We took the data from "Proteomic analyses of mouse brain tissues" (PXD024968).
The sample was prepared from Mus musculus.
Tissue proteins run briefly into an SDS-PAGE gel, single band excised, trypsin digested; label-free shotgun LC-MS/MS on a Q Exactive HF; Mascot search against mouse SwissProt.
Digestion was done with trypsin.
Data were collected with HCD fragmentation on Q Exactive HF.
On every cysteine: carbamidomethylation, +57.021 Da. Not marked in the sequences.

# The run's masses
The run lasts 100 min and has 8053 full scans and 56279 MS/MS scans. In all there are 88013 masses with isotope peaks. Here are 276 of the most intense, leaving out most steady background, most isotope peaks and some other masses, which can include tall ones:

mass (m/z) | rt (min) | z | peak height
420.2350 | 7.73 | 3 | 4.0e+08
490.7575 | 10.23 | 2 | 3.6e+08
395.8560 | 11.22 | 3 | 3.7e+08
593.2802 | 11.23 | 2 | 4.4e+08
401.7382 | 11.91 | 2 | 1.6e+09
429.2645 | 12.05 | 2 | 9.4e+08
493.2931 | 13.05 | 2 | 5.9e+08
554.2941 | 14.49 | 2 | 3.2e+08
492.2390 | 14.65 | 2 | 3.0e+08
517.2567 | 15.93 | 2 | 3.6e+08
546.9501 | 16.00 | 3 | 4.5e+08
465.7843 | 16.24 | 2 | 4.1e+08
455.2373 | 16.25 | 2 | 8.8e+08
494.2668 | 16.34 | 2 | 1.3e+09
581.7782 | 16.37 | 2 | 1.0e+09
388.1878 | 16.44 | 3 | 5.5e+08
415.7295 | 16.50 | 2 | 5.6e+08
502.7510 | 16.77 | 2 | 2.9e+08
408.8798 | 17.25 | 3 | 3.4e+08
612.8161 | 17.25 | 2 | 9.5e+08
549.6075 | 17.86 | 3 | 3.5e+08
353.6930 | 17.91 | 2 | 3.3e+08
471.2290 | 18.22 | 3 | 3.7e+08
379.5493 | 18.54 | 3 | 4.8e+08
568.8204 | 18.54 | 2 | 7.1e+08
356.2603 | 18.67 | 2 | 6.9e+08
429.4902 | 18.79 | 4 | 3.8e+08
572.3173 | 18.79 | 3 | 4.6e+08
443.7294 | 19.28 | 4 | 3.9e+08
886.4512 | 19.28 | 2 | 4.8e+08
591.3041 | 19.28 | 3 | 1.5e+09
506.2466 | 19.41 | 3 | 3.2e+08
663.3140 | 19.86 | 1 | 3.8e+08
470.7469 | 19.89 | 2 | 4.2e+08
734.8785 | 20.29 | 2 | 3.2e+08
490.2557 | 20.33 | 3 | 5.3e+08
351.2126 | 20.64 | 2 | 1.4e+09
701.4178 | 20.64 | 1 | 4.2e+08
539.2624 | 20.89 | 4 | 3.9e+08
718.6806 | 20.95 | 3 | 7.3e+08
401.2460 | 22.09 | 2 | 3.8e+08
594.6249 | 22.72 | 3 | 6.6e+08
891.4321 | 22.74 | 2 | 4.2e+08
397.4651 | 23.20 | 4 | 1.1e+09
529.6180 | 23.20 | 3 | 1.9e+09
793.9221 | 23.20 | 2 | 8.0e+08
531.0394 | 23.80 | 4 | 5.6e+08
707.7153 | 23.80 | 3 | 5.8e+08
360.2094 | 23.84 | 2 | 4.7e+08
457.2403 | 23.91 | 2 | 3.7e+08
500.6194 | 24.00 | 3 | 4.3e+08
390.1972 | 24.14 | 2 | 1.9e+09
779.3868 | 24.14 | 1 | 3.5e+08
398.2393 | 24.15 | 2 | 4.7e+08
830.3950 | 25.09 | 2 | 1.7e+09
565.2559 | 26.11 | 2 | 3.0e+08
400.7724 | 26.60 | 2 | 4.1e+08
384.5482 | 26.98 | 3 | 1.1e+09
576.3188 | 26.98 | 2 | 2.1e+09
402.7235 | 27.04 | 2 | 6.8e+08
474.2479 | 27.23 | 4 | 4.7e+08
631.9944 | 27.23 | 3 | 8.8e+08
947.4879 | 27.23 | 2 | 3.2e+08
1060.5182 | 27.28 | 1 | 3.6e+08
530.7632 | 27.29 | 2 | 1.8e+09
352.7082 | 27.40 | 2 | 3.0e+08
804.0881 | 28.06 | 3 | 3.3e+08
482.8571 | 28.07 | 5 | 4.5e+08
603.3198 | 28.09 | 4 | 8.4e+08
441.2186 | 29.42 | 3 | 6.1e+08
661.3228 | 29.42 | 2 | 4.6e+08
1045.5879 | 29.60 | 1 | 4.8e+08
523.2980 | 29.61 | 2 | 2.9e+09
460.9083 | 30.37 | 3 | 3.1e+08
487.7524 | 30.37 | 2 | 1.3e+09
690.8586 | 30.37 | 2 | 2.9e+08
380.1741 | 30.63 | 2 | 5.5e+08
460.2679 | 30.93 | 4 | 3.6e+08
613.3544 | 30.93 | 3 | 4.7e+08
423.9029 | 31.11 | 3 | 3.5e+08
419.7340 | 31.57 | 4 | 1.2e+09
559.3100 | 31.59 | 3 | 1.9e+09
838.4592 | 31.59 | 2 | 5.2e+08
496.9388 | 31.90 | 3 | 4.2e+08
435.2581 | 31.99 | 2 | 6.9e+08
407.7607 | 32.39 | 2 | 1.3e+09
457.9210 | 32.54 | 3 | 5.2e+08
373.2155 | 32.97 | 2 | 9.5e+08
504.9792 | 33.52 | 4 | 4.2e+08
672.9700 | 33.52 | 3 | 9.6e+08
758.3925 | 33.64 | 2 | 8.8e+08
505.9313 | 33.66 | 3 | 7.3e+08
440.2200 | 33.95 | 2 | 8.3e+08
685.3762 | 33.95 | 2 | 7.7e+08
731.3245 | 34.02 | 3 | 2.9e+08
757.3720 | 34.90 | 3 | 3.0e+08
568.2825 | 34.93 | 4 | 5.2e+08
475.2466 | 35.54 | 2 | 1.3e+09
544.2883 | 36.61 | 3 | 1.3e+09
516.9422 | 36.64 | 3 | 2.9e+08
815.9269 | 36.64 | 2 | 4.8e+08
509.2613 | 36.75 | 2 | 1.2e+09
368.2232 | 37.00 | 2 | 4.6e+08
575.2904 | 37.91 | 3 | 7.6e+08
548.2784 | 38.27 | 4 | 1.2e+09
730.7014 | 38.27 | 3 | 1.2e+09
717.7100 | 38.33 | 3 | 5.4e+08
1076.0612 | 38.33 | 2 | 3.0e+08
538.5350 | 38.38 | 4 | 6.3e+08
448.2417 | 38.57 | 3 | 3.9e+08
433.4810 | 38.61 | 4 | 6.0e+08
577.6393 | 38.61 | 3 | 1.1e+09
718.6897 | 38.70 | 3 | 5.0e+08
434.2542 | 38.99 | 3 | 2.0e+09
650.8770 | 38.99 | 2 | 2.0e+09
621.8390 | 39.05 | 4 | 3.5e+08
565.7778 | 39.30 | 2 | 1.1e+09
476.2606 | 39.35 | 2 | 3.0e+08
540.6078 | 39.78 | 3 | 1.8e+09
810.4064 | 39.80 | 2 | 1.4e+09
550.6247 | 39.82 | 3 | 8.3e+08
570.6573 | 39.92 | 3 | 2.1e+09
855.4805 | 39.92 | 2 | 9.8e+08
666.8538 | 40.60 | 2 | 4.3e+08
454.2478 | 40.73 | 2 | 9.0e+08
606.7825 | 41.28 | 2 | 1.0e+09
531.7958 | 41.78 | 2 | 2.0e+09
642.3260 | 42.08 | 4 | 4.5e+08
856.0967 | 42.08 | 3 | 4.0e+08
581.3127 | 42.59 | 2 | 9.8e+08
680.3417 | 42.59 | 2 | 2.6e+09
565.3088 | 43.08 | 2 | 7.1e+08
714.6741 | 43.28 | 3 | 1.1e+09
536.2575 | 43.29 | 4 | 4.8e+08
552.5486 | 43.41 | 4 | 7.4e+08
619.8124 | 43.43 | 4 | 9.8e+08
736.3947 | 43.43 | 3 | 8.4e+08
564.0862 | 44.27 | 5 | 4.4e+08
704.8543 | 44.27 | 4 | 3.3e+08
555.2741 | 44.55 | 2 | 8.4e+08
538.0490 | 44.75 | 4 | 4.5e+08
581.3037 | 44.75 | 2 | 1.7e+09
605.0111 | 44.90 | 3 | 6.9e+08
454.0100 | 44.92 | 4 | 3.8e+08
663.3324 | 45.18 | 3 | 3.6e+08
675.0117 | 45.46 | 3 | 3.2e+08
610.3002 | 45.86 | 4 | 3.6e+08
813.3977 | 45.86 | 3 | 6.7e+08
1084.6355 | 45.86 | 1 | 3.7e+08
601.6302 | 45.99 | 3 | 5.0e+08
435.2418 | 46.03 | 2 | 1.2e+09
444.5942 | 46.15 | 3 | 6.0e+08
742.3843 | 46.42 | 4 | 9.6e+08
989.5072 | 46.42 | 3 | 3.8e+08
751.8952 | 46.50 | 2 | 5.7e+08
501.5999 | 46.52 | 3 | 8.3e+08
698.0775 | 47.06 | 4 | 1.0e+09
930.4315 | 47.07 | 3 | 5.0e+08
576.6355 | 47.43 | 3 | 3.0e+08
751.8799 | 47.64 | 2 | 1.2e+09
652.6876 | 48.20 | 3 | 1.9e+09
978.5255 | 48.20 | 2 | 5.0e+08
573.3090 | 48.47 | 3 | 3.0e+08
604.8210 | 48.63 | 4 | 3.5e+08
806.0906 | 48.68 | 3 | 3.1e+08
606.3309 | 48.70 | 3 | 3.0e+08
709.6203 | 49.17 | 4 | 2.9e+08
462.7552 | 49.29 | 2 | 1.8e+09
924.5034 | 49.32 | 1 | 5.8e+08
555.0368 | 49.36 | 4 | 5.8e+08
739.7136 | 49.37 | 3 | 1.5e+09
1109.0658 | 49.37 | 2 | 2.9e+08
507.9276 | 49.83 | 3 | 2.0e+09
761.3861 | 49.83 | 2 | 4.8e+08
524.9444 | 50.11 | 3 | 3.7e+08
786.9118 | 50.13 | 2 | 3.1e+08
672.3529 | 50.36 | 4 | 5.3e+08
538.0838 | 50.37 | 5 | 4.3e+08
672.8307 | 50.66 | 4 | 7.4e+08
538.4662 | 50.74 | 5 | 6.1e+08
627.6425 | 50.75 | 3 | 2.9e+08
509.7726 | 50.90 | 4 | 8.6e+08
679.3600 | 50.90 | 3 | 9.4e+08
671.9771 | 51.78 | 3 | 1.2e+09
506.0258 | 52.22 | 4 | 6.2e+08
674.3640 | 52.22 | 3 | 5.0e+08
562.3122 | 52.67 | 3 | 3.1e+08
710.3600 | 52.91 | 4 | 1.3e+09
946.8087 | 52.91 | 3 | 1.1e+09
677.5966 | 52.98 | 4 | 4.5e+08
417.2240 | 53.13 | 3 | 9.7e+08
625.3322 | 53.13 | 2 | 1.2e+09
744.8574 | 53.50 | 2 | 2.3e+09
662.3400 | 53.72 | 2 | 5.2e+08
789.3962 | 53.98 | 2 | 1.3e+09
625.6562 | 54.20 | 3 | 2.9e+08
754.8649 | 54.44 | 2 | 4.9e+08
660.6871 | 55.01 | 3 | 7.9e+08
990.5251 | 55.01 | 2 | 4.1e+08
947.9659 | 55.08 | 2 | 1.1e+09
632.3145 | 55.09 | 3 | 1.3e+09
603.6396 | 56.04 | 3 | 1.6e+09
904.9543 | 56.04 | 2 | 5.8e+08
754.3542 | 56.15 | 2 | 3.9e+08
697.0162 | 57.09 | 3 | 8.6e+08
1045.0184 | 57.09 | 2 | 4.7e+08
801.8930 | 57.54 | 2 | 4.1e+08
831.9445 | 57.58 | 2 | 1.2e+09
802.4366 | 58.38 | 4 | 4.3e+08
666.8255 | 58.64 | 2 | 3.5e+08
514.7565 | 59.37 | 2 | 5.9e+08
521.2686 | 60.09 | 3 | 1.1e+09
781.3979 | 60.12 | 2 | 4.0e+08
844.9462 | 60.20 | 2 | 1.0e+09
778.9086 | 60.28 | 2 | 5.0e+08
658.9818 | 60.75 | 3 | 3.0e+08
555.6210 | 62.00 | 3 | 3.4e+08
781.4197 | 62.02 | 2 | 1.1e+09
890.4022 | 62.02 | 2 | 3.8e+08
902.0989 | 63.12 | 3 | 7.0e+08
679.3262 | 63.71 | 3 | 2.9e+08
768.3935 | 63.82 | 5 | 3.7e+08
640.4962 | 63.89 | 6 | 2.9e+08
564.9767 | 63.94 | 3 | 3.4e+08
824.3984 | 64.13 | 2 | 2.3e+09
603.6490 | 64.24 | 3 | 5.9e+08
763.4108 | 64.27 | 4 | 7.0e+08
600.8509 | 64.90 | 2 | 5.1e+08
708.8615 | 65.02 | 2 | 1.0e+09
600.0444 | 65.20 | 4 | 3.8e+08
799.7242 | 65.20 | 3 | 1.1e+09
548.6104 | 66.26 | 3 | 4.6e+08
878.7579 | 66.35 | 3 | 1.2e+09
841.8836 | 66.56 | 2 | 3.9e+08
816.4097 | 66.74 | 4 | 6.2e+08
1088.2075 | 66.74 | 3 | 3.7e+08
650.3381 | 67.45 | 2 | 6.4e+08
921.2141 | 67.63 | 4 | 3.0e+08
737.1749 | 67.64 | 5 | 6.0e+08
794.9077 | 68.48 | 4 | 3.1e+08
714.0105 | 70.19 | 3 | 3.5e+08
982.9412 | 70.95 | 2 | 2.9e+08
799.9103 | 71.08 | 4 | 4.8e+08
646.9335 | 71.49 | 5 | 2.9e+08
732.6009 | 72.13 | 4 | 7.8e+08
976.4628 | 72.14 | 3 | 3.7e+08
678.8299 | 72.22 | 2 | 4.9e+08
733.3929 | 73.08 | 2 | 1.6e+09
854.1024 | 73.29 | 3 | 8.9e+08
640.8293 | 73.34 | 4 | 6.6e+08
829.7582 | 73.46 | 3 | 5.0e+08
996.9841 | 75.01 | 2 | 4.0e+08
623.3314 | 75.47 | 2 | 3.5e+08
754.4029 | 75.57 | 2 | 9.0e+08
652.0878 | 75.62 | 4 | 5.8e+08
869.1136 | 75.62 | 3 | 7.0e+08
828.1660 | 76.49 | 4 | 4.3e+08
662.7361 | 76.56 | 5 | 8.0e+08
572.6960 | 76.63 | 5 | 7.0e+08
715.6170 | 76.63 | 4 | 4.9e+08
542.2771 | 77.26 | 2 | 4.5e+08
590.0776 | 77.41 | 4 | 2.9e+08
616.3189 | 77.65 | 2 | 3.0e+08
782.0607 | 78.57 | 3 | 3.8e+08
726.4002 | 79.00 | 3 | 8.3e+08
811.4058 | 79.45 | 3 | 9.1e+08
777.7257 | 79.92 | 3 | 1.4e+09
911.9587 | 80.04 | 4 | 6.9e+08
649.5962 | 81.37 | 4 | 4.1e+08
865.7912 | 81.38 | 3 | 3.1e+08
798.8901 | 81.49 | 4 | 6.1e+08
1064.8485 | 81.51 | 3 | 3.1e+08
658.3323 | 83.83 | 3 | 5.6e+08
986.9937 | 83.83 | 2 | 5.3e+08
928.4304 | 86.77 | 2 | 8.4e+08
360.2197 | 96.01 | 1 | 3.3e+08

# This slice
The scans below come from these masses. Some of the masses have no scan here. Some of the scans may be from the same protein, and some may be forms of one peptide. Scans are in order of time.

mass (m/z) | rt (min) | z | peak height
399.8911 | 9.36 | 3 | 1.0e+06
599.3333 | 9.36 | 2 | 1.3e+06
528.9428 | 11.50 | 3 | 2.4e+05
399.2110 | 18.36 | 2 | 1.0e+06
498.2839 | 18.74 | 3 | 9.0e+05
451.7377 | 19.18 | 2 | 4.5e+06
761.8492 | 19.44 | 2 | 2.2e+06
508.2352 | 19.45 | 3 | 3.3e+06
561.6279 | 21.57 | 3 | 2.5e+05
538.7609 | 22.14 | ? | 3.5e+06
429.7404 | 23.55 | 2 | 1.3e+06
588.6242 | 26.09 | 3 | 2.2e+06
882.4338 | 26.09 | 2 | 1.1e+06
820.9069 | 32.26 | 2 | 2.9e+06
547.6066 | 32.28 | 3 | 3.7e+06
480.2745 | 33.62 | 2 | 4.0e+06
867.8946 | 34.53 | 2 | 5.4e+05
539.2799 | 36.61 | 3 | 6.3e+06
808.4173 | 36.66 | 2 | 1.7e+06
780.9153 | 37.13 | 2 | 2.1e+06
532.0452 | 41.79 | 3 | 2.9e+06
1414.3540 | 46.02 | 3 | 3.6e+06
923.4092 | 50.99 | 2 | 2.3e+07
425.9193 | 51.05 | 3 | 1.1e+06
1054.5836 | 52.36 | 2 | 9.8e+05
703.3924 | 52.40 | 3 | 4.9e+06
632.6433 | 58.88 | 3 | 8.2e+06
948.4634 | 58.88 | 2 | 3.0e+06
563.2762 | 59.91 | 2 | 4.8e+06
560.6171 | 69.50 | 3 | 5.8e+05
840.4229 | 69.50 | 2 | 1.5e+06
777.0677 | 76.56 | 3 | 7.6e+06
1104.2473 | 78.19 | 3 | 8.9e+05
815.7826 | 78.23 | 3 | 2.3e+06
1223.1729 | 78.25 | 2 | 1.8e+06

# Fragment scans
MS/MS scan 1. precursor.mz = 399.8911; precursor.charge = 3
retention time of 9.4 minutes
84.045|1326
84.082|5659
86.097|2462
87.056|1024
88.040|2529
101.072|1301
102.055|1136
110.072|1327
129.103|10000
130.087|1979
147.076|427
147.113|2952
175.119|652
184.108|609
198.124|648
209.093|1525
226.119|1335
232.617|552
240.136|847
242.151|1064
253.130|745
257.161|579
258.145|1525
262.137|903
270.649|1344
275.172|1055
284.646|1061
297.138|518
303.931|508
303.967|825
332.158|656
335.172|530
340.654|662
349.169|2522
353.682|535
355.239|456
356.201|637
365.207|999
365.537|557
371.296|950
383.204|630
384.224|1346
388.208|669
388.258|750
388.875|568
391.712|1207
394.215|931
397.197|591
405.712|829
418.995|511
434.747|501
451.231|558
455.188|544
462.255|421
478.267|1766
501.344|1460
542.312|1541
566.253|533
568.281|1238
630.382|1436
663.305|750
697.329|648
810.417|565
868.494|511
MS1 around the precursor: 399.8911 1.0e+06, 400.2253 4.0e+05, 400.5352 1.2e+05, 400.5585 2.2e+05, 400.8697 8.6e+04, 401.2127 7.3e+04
Annotated peaks:
84.045	imm(E-H2O)
84.082	imm(K-NH3)
86.097	imm(L/I)
87.056	a1
101.072	imm(Q)
102.055	imm(E)
110.072	imm(H)
129.103	y1-H2O
130.087	y1-NH3
147.113	y1
226.119	b2-NH3
242.151	int(LQ)
257.161	y2-H2O
258.145	y2-NH3
275.172	y2
284.646	b5(2+)
340.654	b6-NH3(2+)
349.169	b6(2+)
384.224	y6(2+)
388.258	y3
394.215	p-NH3(3+)
397.197	b7-NH3(2+)
405.712	b7(2+)
434.747	y7(2+)
455.188	int(STHE)
462.255	b8(2+)
478.267	y8(2+)
501.344	y4
542.312	y9(2+)
568.281	b5
630.382	y5
697.329	b6
810.417	b7
868.494	y7
Best match: NKSTHEILQK - almost certain, 99%

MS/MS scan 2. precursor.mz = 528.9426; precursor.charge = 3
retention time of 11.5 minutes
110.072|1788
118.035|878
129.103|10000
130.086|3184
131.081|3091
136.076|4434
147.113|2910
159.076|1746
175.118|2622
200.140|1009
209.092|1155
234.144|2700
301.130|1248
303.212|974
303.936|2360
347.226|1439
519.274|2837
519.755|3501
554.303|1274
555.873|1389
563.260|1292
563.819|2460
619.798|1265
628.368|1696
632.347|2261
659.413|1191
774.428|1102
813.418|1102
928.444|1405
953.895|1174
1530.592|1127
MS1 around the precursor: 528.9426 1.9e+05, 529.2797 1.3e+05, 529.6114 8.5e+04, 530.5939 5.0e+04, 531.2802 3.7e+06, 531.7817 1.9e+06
Annotated peaks:
110.072	imm(H)
129.103	y1-H2O
130.086	y1-NH3
131.081	a2
136.076	imm(Y)
147.113	y1
159.076	b2
234.144	y2
301.130	int(YH)
347.226	y3
563.260	b10(2+)
563.819	y10(2+)
619.798	b11(2+)
632.347	y11(2+)
659.413	y6
774.428	y7
Best match: SAYHSHKDQALLSK - almost certain, 99%

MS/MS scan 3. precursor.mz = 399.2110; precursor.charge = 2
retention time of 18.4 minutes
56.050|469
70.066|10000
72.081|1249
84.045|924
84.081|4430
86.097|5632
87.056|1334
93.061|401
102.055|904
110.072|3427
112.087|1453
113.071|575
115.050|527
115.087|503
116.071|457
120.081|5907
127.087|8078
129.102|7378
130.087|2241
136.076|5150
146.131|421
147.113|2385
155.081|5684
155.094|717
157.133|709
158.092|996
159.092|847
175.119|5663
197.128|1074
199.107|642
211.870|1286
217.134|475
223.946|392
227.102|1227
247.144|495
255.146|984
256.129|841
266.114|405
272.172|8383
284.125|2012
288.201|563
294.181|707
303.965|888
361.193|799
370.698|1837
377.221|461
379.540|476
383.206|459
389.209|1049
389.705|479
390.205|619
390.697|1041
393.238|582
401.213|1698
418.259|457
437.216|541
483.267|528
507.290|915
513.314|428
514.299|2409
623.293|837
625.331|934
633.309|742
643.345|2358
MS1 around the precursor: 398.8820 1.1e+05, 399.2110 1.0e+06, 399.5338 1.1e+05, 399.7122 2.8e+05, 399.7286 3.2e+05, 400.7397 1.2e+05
Annotated peaks:
70.066	imm(P)
84.045	imm(E-H2O)
86.097	imm(L/I)
102.055	imm(E)
112.087	imm(R-NH3)
127.087	a2
155.081	b2
158.092	y1-NH3
175.119	y1
199.107	int(PE-CO)
227.102	int(PE)
255.146	y2-NH3
256.129	a3
266.114	b3-H2O
272.172	y2
284.125	b3
370.698	y6(2+)
383.206	y3-H2O
390.205	p-H2O(2+)
390.697	p-NH3(2+)
401.213	y3
514.299	y4
625.331	y5-H2O
643.345	y5
Best match: GPEIEPR - almost certain, 99%

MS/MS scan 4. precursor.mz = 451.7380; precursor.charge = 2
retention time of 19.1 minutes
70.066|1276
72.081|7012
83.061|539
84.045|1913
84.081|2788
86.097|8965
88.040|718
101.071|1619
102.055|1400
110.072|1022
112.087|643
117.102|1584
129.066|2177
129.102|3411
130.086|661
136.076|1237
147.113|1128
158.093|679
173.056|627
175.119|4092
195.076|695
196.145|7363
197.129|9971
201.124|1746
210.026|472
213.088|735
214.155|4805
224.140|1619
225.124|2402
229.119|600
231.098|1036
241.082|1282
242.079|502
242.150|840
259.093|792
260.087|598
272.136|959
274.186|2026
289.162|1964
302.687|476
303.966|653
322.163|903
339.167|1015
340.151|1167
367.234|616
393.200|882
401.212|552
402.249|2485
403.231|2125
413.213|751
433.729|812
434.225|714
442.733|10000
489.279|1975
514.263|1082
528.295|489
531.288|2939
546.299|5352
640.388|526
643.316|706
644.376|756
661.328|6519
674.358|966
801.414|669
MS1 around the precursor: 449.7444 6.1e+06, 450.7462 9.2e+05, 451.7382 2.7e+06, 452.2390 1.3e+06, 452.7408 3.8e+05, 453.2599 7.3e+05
Annotated peaks:
84.045	imm(Q-NH3)
86.097	imm(L/I)
88.040	imm(D)
101.071	a1
112.087	imm(R-NH3)
158.093	y1-NH3
173.056	int(DG)
175.119	y1
201.124	int(SL)
214.155	a2
224.140	b2-H2O
225.124	b2-NH3
229.119	int(ID)
242.079	int(DGS-H2O)
242.150	b2
260.087	int(DGS)
272.136	y2-NH3
289.162	y2
322.163	y6-H2O(2+)
339.167	b3-H2O
340.151	b3-NH3
402.249	y3
442.733	p-H2O(2+)
489.279	y4
528.295	y5-H2O
546.299	y5
643.316	y6-H2O
661.328	y6
Best match: QIDGSLNR - almost certain, 99%

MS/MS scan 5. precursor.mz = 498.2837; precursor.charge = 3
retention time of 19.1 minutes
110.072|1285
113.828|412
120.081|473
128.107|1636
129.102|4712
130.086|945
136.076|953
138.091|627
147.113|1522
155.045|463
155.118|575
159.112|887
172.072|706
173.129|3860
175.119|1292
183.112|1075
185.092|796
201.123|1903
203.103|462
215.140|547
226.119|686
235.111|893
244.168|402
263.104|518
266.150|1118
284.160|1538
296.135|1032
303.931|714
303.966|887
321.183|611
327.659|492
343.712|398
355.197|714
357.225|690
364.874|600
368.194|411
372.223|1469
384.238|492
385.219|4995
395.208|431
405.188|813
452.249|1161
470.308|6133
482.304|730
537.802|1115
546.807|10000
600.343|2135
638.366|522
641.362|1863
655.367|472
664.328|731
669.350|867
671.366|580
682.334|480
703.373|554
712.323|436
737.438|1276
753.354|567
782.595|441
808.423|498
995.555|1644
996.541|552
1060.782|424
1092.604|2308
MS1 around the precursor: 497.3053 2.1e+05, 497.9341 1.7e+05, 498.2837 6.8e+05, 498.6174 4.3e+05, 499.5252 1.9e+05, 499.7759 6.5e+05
Annotated peaks:
129.102	y1-H2O
130.086	y1-NH3
138.091	y2(2+)
147.113	y1
173.129	a2
183.112	b2-H2O
201.123	b2
284.160	b3-H2O
321.183	y6(2+)
355.197	y3-NH3
372.223	y3
452.249	int(PPEK)
537.802	y10-H2O(2+)
546.807	y10(2+)
641.362	y6
995.555	y9
1092.604	y10
Best match: VTTVPPEKPATPQK - almost certain, 99%

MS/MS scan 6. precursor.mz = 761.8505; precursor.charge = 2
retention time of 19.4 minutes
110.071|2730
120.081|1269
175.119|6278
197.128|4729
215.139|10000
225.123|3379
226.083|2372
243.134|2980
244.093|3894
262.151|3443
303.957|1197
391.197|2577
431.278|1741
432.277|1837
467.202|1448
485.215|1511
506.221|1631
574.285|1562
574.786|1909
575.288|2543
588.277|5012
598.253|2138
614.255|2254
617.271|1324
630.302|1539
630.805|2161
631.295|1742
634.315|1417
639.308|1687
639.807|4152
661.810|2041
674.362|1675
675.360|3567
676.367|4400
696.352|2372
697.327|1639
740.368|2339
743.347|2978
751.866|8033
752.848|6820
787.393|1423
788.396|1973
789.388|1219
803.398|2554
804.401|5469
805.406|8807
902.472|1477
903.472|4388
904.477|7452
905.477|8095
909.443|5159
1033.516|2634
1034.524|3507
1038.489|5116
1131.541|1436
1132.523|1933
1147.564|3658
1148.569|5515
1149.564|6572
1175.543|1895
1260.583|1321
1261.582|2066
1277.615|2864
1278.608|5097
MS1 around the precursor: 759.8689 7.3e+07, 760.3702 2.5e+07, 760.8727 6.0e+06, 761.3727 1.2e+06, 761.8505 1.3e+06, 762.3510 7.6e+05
Annotated peaks:
110.071	imm(H)
120.081	imm(F)
175.119	y1
262.151	y2
391.197	y3
467.202	b4-H2O
485.215	b4
506.221	y4
588.277	y9(2+)
614.255	b5
634.315	y5
661.810	y10(2+)
697.327	y11(2+)
752.848	p-H2O(2+)
909.443	y7
1038.489	y8
1175.543	y9
Best match: EAFHEFQKDESR - almost certain, 99%

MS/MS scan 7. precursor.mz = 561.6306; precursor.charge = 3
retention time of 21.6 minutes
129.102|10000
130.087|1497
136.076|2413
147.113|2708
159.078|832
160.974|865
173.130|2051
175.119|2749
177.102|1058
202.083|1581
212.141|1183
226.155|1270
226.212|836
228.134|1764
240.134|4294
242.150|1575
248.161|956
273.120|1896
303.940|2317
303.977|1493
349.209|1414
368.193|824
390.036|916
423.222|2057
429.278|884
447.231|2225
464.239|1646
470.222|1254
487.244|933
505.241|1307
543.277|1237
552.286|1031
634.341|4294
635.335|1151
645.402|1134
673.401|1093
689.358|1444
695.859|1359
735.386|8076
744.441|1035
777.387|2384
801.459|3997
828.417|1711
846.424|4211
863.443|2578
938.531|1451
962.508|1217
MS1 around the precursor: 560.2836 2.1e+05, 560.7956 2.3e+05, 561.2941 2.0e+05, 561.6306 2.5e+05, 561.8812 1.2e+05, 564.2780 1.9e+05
Annotated peaks:
136.076	imm(Y)
175.119	y1
242.150	int(GAL)
273.120	int(SGQ)
447.231	y4
464.239	y13(3+)
505.241	b9(2+)
673.401	y6
695.859	y13(2+)
744.441	y7
777.387	y14(2+)
801.459	y8
Best match: KYYSTTHGALLSGQR with an M+1 precursor - almost certain, 99%

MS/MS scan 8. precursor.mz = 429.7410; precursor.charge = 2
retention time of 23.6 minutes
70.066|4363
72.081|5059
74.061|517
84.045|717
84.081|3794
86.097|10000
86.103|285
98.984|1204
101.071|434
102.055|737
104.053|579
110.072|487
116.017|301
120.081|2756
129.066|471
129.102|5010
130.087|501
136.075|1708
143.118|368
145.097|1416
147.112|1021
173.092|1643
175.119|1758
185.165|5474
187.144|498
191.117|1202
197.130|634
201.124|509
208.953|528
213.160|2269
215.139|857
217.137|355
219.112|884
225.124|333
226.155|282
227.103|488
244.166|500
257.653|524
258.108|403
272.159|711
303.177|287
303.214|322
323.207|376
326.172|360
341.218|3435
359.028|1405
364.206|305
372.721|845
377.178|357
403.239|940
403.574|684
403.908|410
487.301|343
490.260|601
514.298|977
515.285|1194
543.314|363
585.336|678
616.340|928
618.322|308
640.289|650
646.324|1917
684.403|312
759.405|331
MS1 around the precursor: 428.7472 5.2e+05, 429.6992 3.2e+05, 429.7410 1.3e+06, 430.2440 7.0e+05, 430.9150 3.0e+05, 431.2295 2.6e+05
Annotated peaks:
70.066	imm(P)
72.081	imm(V)
84.081	imm(K-NH3)
86.097	imm(L/I)
104.053	imm(M)
129.102	y1-H2O
130.087	y1-NH3
147.112	y1
185.165	a2
213.160	b2
226.155	y2-H2O
244.166	y2
323.207	y3-H2O
341.218	y3
515.285	y5
646.324	y6
759.405	y7
Best match: VLMSSPPK - almost certain, 99%

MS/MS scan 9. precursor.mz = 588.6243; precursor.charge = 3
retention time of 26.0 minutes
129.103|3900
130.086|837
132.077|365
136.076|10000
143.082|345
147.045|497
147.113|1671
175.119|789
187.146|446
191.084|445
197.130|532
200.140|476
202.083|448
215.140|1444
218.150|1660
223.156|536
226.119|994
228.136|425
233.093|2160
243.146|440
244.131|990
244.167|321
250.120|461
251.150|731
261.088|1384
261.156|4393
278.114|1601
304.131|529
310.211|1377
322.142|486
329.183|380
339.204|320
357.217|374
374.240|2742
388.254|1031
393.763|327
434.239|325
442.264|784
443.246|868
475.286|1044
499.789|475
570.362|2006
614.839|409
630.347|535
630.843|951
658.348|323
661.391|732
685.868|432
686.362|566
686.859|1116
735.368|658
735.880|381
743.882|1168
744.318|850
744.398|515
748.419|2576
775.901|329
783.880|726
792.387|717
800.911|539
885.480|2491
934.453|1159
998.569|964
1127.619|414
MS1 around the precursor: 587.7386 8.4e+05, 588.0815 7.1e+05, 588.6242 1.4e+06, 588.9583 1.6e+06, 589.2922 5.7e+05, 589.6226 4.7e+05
Annotated peaks:
129.103	y1-H2O
130.086	y1-NH3
136.076	imm(Y)
147.113	y1
200.140	y2-H2O
218.150	y2
223.156	int(LH-CO)
226.119	int(SVG-H2O)
244.131	int(SVG)
244.167	y5(2+)
250.120	a2
251.150	int(LH)
261.088	b2-NH3
278.114	b2
357.217	int(SVGL)
388.254	y4
434.239	y9-H2O(2+)
443.246	y9(2+)
499.789	y10(2+)
614.839	y12(2+)
658.348	y13(2+)
661.391	y7
686.859	y14(2+)
735.368	y15-NH3(2+)
743.882	y15(2+)
748.419	y8
792.387	y16-NH3(2+)
800.911	y16(2+)
885.480	y9
998.569	y10
1127.619	y11
Best match: YNNGSTELHSSSVGLAK - almost certain, 99%

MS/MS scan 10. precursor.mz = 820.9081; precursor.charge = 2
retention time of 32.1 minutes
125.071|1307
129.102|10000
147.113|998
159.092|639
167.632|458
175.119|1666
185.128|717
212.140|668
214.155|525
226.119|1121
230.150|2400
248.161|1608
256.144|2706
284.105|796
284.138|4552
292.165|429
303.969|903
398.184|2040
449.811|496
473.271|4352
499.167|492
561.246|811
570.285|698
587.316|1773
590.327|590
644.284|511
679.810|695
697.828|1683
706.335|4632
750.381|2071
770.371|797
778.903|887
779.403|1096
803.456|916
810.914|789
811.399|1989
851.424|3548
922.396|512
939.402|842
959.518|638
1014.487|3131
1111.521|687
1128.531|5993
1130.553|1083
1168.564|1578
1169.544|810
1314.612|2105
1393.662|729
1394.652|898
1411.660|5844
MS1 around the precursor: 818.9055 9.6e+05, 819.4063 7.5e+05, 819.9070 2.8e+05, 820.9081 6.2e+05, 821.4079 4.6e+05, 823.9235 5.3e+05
Annotated peaks:
129.102	y1-H2O
147.113	y1
159.092	imm(W)
212.140	b2-H2O
226.119	int(PQ)
230.150	b2
248.161	y2
256.144	int(PW-CO)
284.138	int(PW)
398.184	int(PWN)
473.271	y4
561.246	int(PWNY)
570.285	y5-NH3
587.316	y5
697.828	y11-NH3(2+)
706.335	y11(2+)
750.381	y6
851.424	y7
1014.487	y8
1128.531	y9
1314.612	y10
1393.662	b11
1394.652	y11-NH3
1411.660	y11
Best match: TKPWNYTYNPQTK - almost certain, 99%

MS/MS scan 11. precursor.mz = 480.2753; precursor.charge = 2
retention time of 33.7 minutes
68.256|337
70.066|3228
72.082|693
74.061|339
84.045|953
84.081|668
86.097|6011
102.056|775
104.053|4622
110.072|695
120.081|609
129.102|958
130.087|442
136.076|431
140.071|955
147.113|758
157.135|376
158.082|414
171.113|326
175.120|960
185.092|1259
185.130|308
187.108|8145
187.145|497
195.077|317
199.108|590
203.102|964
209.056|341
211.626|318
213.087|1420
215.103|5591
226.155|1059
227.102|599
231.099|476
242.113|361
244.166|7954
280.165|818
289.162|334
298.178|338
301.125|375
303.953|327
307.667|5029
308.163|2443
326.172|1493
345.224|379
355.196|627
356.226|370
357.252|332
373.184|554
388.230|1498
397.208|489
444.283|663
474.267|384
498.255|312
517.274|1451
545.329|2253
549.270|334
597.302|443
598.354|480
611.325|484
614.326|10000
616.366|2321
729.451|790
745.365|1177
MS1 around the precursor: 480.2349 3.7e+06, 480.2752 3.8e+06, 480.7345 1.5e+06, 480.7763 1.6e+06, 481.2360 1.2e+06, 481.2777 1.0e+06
Annotated peaks:
70.066	imm(P)
74.061	imm(T)
84.045	imm(E-H2O)
84.081	imm(K-NH3)
86.097	imm(L/I)
102.056	a1
129.102	y1-H2O
130.087	y1-NH3
147.113	y1
203.102	a2
213.087	b2-H2O
226.155	y2-H2O
231.099	b2
244.166	y2
280.165	int(SIP-H2O)
298.178	int(SIP)
326.172	b3-H2O
356.226	y7-H2O(2+)
357.252	y3
397.208	b4-H2O
444.283	y4
498.255	b5-H2O
545.329	y5
598.354	y6-H2O
616.366	y6
729.451	y7
Best match: ETLATSIPK - almost certain, 99%
Further peaks fit a co-eluting peptide: DVMPEVNR, 2+, precursor 480.23. Ions: y1 175.120, b2 215.103, y2 289.162, y3 388.230, y4 517.274, y5 614.326, y6 745.365

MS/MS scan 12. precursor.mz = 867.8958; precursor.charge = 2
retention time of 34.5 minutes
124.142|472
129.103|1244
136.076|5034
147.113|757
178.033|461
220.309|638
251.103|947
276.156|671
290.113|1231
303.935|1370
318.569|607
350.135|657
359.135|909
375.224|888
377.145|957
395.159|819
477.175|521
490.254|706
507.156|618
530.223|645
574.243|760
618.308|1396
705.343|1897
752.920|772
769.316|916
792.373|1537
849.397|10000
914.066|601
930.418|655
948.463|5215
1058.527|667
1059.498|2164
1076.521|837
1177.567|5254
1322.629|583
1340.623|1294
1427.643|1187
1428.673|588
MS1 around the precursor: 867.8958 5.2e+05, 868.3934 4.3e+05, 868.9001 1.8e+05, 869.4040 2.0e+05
Annotated peaks:
129.103	y1-H2O
136.076	imm(Y)
147.113	y1
251.103	int(SY)
276.156	y2
290.113	b3-H2O
375.224	y3
377.145	b4-H2O
395.159	b4
490.254	y4
618.308	y6
705.343	y7
769.316	b7-H2O
792.373	y8
849.397	y9
948.463	y10
1058.527	y11-H2O
1059.498	y11-NH3
1076.521	y11
1177.567	y12
1322.629	y13-H2O
1340.623	y13
1427.643	y14
Best match: GSYSYTQVGSSGADVEK - almost certain, 99%

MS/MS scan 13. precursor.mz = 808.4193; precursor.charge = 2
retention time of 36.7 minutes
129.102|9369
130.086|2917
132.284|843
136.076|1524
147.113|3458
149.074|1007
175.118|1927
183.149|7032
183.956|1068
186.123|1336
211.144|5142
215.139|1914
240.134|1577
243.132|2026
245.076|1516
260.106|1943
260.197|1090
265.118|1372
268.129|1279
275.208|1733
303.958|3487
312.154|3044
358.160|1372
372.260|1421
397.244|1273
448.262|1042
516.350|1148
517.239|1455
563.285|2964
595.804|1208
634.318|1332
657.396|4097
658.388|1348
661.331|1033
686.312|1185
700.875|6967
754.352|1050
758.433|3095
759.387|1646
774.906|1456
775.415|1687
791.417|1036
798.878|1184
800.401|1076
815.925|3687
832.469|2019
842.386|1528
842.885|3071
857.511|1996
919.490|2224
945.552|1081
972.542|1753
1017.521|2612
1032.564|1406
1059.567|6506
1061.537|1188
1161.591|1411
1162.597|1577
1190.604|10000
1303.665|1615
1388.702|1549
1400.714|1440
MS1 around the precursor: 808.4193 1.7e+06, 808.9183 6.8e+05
Annotated peaks:
129.102	y1-H2O
130.086	y1-NH3
147.113	y1
275.208	y2
312.154	b3
372.260	y3
595.804	y11(2+)
657.396	y6
700.875	y13(2+)
758.433	y7
857.511	y8
972.542	y9
1059.567	y10
1190.604	y11
Best match: VDPIMSDVTPTSPKK with an M+1 precursor - highly likely, 90%

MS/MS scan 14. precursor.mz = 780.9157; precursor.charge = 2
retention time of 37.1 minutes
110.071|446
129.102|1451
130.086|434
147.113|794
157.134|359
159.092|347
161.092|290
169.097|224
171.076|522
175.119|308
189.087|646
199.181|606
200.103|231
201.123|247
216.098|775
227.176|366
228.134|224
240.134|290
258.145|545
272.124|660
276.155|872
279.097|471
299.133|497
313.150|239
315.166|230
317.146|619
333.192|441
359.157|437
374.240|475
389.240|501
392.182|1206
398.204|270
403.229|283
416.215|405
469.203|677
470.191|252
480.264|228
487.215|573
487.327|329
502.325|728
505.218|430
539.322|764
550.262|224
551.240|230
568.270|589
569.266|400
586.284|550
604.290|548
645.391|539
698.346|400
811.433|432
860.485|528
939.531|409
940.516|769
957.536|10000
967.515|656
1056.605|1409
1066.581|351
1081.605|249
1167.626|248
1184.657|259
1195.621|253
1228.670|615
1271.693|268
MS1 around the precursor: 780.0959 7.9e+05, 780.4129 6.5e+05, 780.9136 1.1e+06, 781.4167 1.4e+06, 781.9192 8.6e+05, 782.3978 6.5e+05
Annotated peaks:
129.102	y1-H2O
130.086	y1-NH3
147.113	y1
161.092	a2
171.076	b2-H2O
189.087	b2
216.098	int(SQ)
228.134	int(QV)
272.124	b3-H2O
299.133	int(TSQ-H2O)
313.150	int(PSQ)
315.166	int(SQV)
317.146	int(TSQ)
359.157	b4-H2O
374.240	y3
416.215	int(TSQV)
487.215	b5-H2O
487.327	y4
505.218	b5
586.284	b6-H2O
604.290	b6
645.391	y6
860.485	y8
939.531	y9-H2O
940.516	y9-NH3
957.536	y9
1056.605	y10
1167.626	y11-NH3
1184.657	y11
1271.693	y12
Best match: TSTSQVPSQGTLNLK - almost certain, 99%

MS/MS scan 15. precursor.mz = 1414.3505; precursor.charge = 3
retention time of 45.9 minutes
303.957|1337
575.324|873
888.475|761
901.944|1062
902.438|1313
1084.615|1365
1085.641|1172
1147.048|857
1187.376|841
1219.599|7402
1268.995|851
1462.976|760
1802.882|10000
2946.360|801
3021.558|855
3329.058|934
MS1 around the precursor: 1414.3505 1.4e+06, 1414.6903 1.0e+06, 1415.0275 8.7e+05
Annotated peaks:
1802.882	y16
Best match: VEGDNAELQEFANTILQQIADHCPDILEQVVNALEESS with an M+2 precursor - about even, 50% or YFGSVCELDIIFNFEKAYFILDEFLMGGDVQDTSKK with an M+2 precursor - less likely, 10%
More than one sequence is compatible with the scan.

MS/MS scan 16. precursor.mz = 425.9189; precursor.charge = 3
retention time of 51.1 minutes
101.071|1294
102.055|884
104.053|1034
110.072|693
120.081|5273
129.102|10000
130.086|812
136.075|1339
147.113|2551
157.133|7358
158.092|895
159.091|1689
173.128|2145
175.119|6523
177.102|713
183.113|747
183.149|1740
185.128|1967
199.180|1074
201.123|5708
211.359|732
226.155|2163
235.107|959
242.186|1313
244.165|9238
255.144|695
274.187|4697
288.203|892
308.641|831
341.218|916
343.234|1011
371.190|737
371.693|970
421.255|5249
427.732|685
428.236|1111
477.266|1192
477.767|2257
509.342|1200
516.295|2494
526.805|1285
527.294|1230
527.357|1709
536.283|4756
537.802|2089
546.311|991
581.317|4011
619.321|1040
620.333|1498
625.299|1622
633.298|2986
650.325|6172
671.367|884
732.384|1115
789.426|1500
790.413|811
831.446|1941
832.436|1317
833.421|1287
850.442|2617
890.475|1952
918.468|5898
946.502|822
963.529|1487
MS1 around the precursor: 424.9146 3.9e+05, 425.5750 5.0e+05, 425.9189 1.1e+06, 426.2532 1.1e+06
Annotated peaks:
120.081	imm(F)
157.133	a2
158.092	y1-NH3
173.128	int(TV-CO)
175.119	y1
183.113	int(TV-H2O)
185.128	b2
201.123	int(TV)
242.186	int(IK)
274.187	y2
343.234	int(KLT)
421.255	y3
509.342	b5-H2O
527.357	b5
536.283	y4
537.802	y9-NH3(2+)
546.311	y9(2+)
633.298	y5-NH3
650.325	y5
832.436	y7-H2O
833.421	y7-NH3
850.442	y7
946.502	y8-NH3
963.529	y8
Best match: AIKLTVNDFVR - almost certain, 99%

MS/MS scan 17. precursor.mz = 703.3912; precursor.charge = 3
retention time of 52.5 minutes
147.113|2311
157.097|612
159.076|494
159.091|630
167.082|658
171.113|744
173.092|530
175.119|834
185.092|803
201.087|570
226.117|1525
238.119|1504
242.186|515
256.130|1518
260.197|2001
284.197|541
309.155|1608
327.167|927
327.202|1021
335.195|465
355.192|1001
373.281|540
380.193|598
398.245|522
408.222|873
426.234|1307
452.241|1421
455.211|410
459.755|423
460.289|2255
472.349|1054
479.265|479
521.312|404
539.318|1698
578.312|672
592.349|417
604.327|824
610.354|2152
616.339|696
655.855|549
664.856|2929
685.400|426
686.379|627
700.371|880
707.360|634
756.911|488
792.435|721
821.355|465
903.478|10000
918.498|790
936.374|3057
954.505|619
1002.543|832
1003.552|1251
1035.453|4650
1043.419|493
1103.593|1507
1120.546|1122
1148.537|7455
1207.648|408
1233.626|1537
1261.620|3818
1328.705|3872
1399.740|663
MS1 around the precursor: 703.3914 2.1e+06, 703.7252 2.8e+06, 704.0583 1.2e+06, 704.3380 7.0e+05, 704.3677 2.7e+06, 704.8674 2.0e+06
Annotated peaks:
147.113	y1
171.113	b2
238.119	int(PSA-H2O)
256.130	int(PSA)
284.197	int(VAL)
309.155	int(PQT-H2O)
327.167	int(PQT)
335.195	y3
408.222	b5-H2O
426.234	b5
452.241	y8(2+)
539.318	int(PSAVAL)
578.312	y5
655.855	y12-H2O(2+)
664.856	y12(2+)
700.371	y13(2+)
707.360	y6
756.911	y14(2+)
792.435	y15(2+)
903.478	y8
1002.543	y9
1103.593	y10
1328.705	y12
1399.740	y13
Best match: GLPSAVALAPQTVPVEKDTSK - almost certain, 99%
Further peaks fit a co-eluting peptide: AEWYRDDVLLK, 2+, precursor 704.37. Ions: b2 201.087, y2 260.197, y3 373.281, y4 472.349, b6 821.355, b8 1035.453, b9 1148.537, y9 1207.648, b10 1261.620

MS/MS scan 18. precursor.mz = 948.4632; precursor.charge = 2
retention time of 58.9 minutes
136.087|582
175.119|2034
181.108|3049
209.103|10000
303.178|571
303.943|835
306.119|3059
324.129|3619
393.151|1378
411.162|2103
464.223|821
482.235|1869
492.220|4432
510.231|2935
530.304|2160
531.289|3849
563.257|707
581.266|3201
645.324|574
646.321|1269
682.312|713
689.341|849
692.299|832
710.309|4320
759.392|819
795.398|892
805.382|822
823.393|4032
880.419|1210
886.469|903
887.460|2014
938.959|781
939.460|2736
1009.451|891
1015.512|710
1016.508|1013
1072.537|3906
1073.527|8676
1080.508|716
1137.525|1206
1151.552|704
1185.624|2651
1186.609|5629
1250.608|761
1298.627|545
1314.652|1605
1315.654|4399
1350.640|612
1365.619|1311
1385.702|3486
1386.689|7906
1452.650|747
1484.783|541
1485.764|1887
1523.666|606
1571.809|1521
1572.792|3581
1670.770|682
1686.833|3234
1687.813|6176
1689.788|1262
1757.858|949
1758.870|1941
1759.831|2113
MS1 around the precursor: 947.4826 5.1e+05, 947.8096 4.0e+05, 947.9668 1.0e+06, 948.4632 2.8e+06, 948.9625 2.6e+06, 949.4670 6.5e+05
Annotated peaks:
175.119	y1
181.108	a2
209.103	b2
303.178	y2
306.119	b3-H2O
324.129	b3
393.151	b4-H2O
411.162	b4
482.235	a5
492.220	b5-H2O
510.231	b5
530.304	y4
563.257	b6-H2O
581.266	b6
645.324	y5
646.321	y5 isotope
682.312	a7
692.299	b7-H2O
710.309	b7
795.398	a8
805.382	b8-H2O
823.393	b8
880.419	b9
886.469	y7
938.959	p-H2O(2+)
939.460	p-NH3(2+)
1009.451	b10
1015.512	y8
1016.508	y8 isotope
1072.537	y9
1137.525	b11
1185.624	y10
1250.608	b12
1314.652	y11
1315.654	y11 isotope
1365.619	b13
1385.702	y12
1484.783	y13
1571.809	y14
1686.833	y15
1757.858	y16
1758.870	y16 isotope
Best match: HADSVAELGEQIDNLQR with an M+1 precursor - highly likely, 90%

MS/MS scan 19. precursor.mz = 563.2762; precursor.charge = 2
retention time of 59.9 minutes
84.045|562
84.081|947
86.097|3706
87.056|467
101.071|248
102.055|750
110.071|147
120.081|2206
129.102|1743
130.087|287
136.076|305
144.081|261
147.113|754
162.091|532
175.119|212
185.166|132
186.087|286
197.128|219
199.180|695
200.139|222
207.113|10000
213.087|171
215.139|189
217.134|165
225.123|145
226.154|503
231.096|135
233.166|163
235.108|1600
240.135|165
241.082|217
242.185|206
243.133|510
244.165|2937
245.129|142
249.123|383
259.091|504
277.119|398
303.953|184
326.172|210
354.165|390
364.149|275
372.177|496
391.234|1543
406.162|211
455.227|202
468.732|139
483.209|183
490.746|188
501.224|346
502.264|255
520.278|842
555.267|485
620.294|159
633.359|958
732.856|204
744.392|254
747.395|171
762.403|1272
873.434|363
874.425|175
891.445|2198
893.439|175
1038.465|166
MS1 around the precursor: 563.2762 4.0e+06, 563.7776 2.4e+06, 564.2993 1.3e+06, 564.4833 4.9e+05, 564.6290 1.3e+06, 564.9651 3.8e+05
Annotated peaks:
84.045	imm(E-H2O)
84.081	imm(K-NH3)
86.097	imm(L/I)
102.055	imm(E)
120.081	imm(F)
129.102	y1-H2O
130.087	y1-NH3
147.113	y1
207.113	a2
215.139	int(EL-CO)
217.134	int(FP-CO)
225.123	int(EL-H2O)
226.154	y2-H2O
231.096	int(EE-CO)
235.108	b2
241.082	int(EE-H2O)
243.133	int(EL)
244.165	y2
245.129	int(FP)
249.123	int(FE-CO)
259.091	int(EE)
277.119	int(FE)
354.165	int(EEL-H2O)
364.149	b3
372.177	int(EEL)
391.234	y3
406.162	int(FEE)
502.264	y4-H2O
520.278	y4
633.359	y5
744.392	y6-H2O
762.403	y6
873.434	y7-H2O
874.425	y7-NH3
891.445	y7
Best match: SFEELEFPK - almost certain, 99%

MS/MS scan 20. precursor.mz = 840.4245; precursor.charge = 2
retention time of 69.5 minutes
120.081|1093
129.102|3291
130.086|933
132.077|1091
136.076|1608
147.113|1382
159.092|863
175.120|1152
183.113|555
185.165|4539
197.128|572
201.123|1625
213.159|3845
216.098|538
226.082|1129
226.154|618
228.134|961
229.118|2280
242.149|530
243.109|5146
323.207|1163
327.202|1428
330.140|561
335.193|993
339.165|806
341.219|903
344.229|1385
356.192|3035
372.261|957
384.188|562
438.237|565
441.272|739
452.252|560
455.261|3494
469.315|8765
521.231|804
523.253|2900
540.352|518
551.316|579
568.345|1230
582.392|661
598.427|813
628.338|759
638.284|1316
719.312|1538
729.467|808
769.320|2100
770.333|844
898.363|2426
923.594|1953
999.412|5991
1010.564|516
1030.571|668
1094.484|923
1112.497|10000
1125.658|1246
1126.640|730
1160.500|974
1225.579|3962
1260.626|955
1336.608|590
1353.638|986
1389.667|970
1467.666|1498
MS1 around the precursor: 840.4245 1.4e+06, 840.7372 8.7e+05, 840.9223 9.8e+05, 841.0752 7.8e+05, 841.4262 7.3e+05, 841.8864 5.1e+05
Annotated peaks:
129.102	y1-H2O
130.086	y1-NH3
147.113	y1
185.165	a2
213.159	b2
228.134	int(IN)
242.149	int(QI)
243.109	int(NQ)
327.202	b3
335.193	y3
356.192	int(INQ)
438.237	b4-NH3
455.261	b4
523.253	y5
540.352	a5
551.316	b5-NH3
568.345	b5
638.284	y6
769.320	y7
898.363	y8
999.412	y9
1094.484	y10-H2O
1112.497	y10
1225.579	y11
1336.608	y12-NH3
1353.638	y12
Best match: VINQILTEMDGMSTK - almost certain, 99%

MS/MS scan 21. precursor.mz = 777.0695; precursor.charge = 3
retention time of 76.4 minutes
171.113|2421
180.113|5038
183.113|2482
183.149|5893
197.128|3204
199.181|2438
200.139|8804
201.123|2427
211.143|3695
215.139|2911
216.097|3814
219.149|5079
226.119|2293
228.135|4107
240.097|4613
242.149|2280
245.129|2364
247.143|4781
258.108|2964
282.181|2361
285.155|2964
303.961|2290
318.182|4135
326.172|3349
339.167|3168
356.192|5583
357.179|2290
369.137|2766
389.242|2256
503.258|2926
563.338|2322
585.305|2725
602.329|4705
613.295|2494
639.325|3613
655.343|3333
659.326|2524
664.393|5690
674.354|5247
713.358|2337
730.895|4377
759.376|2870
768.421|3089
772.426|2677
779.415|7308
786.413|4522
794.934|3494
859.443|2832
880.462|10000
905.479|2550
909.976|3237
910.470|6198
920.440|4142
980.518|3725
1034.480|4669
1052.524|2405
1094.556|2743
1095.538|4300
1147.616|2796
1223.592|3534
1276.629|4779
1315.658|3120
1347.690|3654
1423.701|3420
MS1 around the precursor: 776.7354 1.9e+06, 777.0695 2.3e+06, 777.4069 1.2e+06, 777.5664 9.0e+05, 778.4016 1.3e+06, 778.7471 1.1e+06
Annotated peaks: none
Best match: no reliable match

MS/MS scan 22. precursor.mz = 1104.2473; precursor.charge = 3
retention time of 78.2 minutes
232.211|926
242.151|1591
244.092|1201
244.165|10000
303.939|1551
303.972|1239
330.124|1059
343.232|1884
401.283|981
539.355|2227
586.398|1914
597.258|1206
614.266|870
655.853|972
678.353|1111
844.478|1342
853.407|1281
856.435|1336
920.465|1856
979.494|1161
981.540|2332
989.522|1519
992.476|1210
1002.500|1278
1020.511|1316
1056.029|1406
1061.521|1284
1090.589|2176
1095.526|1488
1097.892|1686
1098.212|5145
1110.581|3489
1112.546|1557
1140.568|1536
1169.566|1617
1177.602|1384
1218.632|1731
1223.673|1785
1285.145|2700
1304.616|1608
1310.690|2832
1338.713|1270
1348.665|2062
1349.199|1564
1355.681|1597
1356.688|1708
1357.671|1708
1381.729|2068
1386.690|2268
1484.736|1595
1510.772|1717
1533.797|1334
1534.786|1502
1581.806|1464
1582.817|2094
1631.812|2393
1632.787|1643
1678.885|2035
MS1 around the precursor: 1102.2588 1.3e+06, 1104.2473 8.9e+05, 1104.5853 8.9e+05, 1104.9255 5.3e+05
Annotated peaks:
244.165	y2
343.232	y3
539.355	y5
678.353	y12(2+)
856.435	b15-NH3(2+)
989.522	y9
1061.521	b9
1090.589	y10
1097.892	p-H2O(3+)
1110.581	b19(2+)
1218.632	y11
1304.616	b11
1355.681	y12
1356.688	y12 isotope
1533.797	b27(2+)
1631.812	b14
1678.885	y15
Best match: GNLEQVKEYQDLLTPLLHQTTEGYPVVPK with an M+1 precursor - highly likely, 90%

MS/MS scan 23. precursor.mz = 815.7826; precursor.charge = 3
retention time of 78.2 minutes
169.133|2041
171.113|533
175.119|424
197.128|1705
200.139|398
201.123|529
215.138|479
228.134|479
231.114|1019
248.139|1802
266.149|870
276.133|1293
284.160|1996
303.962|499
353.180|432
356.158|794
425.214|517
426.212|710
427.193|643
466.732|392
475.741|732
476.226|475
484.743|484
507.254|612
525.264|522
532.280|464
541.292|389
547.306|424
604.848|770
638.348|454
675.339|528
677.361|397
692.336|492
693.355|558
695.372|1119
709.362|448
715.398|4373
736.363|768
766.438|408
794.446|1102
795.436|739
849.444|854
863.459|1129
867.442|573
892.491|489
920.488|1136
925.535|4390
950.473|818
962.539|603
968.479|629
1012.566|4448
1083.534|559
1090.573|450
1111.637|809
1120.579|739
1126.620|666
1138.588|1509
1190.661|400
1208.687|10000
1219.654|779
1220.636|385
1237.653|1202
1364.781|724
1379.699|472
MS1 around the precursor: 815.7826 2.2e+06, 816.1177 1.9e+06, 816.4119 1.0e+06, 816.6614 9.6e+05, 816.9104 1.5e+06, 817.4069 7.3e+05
Annotated peaks:
169.133	int(VP-CO)
171.113	int(LG)
197.128	int(VP)
215.138	int(TL)
248.139	a2
266.149	int(PAP)
276.133	b2
284.160	int(PVS)
353.180	int(PPAS)
356.158	b3-NH3
426.212	b4-H2O
427.193	b4-NH3
525.264	int(PPASAT)
547.306	y5
604.848	y12(2+)
692.336	b7-NH3
709.362	b7
715.398	y7
867.442	b9
925.535	y9
950.473	b10-H2O
968.479	b10
1012.566	y10
1111.637	y11
1120.579	b12-H2O
1138.588	b12
1190.661	y12-H2O
1208.687	y12
1219.654	b13-H2O
1220.636	b13-NH3
1237.653	b13
1364.781	y14
Best match: QFPAPPASATLGVPVSPLPATEGLK - almost certain, 99%

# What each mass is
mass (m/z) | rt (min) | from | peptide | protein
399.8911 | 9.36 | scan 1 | NKSTHEILQK | Phkb
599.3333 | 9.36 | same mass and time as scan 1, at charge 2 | NKSTHEILQK | Phkb
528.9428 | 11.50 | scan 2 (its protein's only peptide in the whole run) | SAYHSHKDQALLSK | Ubr4 (rests on one peptide)
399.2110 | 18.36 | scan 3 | GPEIEPR | Smox
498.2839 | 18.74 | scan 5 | VTTVPPEKPATPQK | Naca
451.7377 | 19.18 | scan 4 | QIDGSLNR | Phkb
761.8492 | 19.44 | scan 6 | EAFHEFQKDESR | Phkb
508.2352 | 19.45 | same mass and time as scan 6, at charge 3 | EAFHEFQKDESR | Phkb
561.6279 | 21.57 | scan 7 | KYYSTTHGALLSGQR with an M+1 precursor | Smox
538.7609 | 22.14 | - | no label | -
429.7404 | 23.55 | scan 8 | VLMSSPPK | Naca
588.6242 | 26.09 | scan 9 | YNNGSTELHSSSVGLAK | Phkb
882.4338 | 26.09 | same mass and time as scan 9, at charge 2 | YNNGSTELHSSSVGLAK | Phkb
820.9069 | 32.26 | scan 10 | TKPWNYTYNPQTK | Gyg1
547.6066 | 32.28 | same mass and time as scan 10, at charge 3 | TKPWNYTYNPQTK | Gyg1
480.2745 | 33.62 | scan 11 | ETLATSIPK | Naca
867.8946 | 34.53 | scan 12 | GSYSYTQVGSSGADVEK | Smox
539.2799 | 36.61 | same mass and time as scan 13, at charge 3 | VDPIMSDVTPTSPKK with an M+1 precursor | Naca
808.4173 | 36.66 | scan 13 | VDPIMSDVTPTSPKK with an M+1 precursor | Naca
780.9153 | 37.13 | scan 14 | TSTSQVPSQGTLNLK | Naca
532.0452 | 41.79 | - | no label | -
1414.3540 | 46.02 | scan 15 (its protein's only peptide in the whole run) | VEGDNAELQEFANTILQQIADHCPDILEQVVNALEESS with an M+2 precursor (uncertain) | Erc1, if the peptide is right (rests on one peptide)
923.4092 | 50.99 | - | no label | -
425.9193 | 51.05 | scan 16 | AIKLTVNDFVR | Slc25a12 (or a close relative)
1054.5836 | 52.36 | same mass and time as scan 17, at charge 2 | GLPSAVALAPQTVPVEKDTSK | Naca
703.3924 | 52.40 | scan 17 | GLPSAVALAPQTVPVEKDTSK | Naca
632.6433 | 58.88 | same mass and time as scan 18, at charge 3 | HADSVAELGEQIDNLQR with an M+1 precursor | Myh4 (or a close relative)
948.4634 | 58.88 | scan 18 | HADSVAELGEQIDNLQR with an M+1 precursor | Myh4 (or a close relative)
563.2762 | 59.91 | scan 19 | SFEELEFPK | Phkb
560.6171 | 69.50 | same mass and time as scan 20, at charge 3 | VINQILTEMDGMSTK | Vcp
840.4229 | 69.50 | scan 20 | VINQILTEMDGMSTK | Vcp
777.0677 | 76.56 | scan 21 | no label | -
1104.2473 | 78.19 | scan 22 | GNLEQVKEYQDLLTPLLHQTTEGYPVVPK with an M+1 precursor | Phkb
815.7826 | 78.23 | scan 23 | QFPAPPASATLGVPVSPLPATEGLK | Naca
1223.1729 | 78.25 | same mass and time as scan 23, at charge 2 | QFPAPPASATLGVPVSPLPATEGLK | Naca

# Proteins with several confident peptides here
- Scans 1, 4, 6, 9, 19 and 22: 6 peptides of Phosphorylase b kinase regulatory subunit beta (Phkb, Q7TSH2). These scans cover residues 219-235, 372-400, 676-684, 713-722, 921-928 and 1022-1033 of its 1085 residues.
- Scans 3, 7 and 12: 3 peptides of Spermine oxidase (Smox, Q99K82). These scans cover residues 275-281, 480-496 and 524-538 of its 555 residues.
- Scans 5, 8, 11, 13, 14, 17 and 23: 7 peptides of Nascent polypeptide-associated complex subunit alpha, muscle-specific form (Naca, P70670). These scans cover residues 179-193, 455-479, 811-825, 885-893, 1507-1520, 1711-1718 and 1831-1851 of its 2187 residues.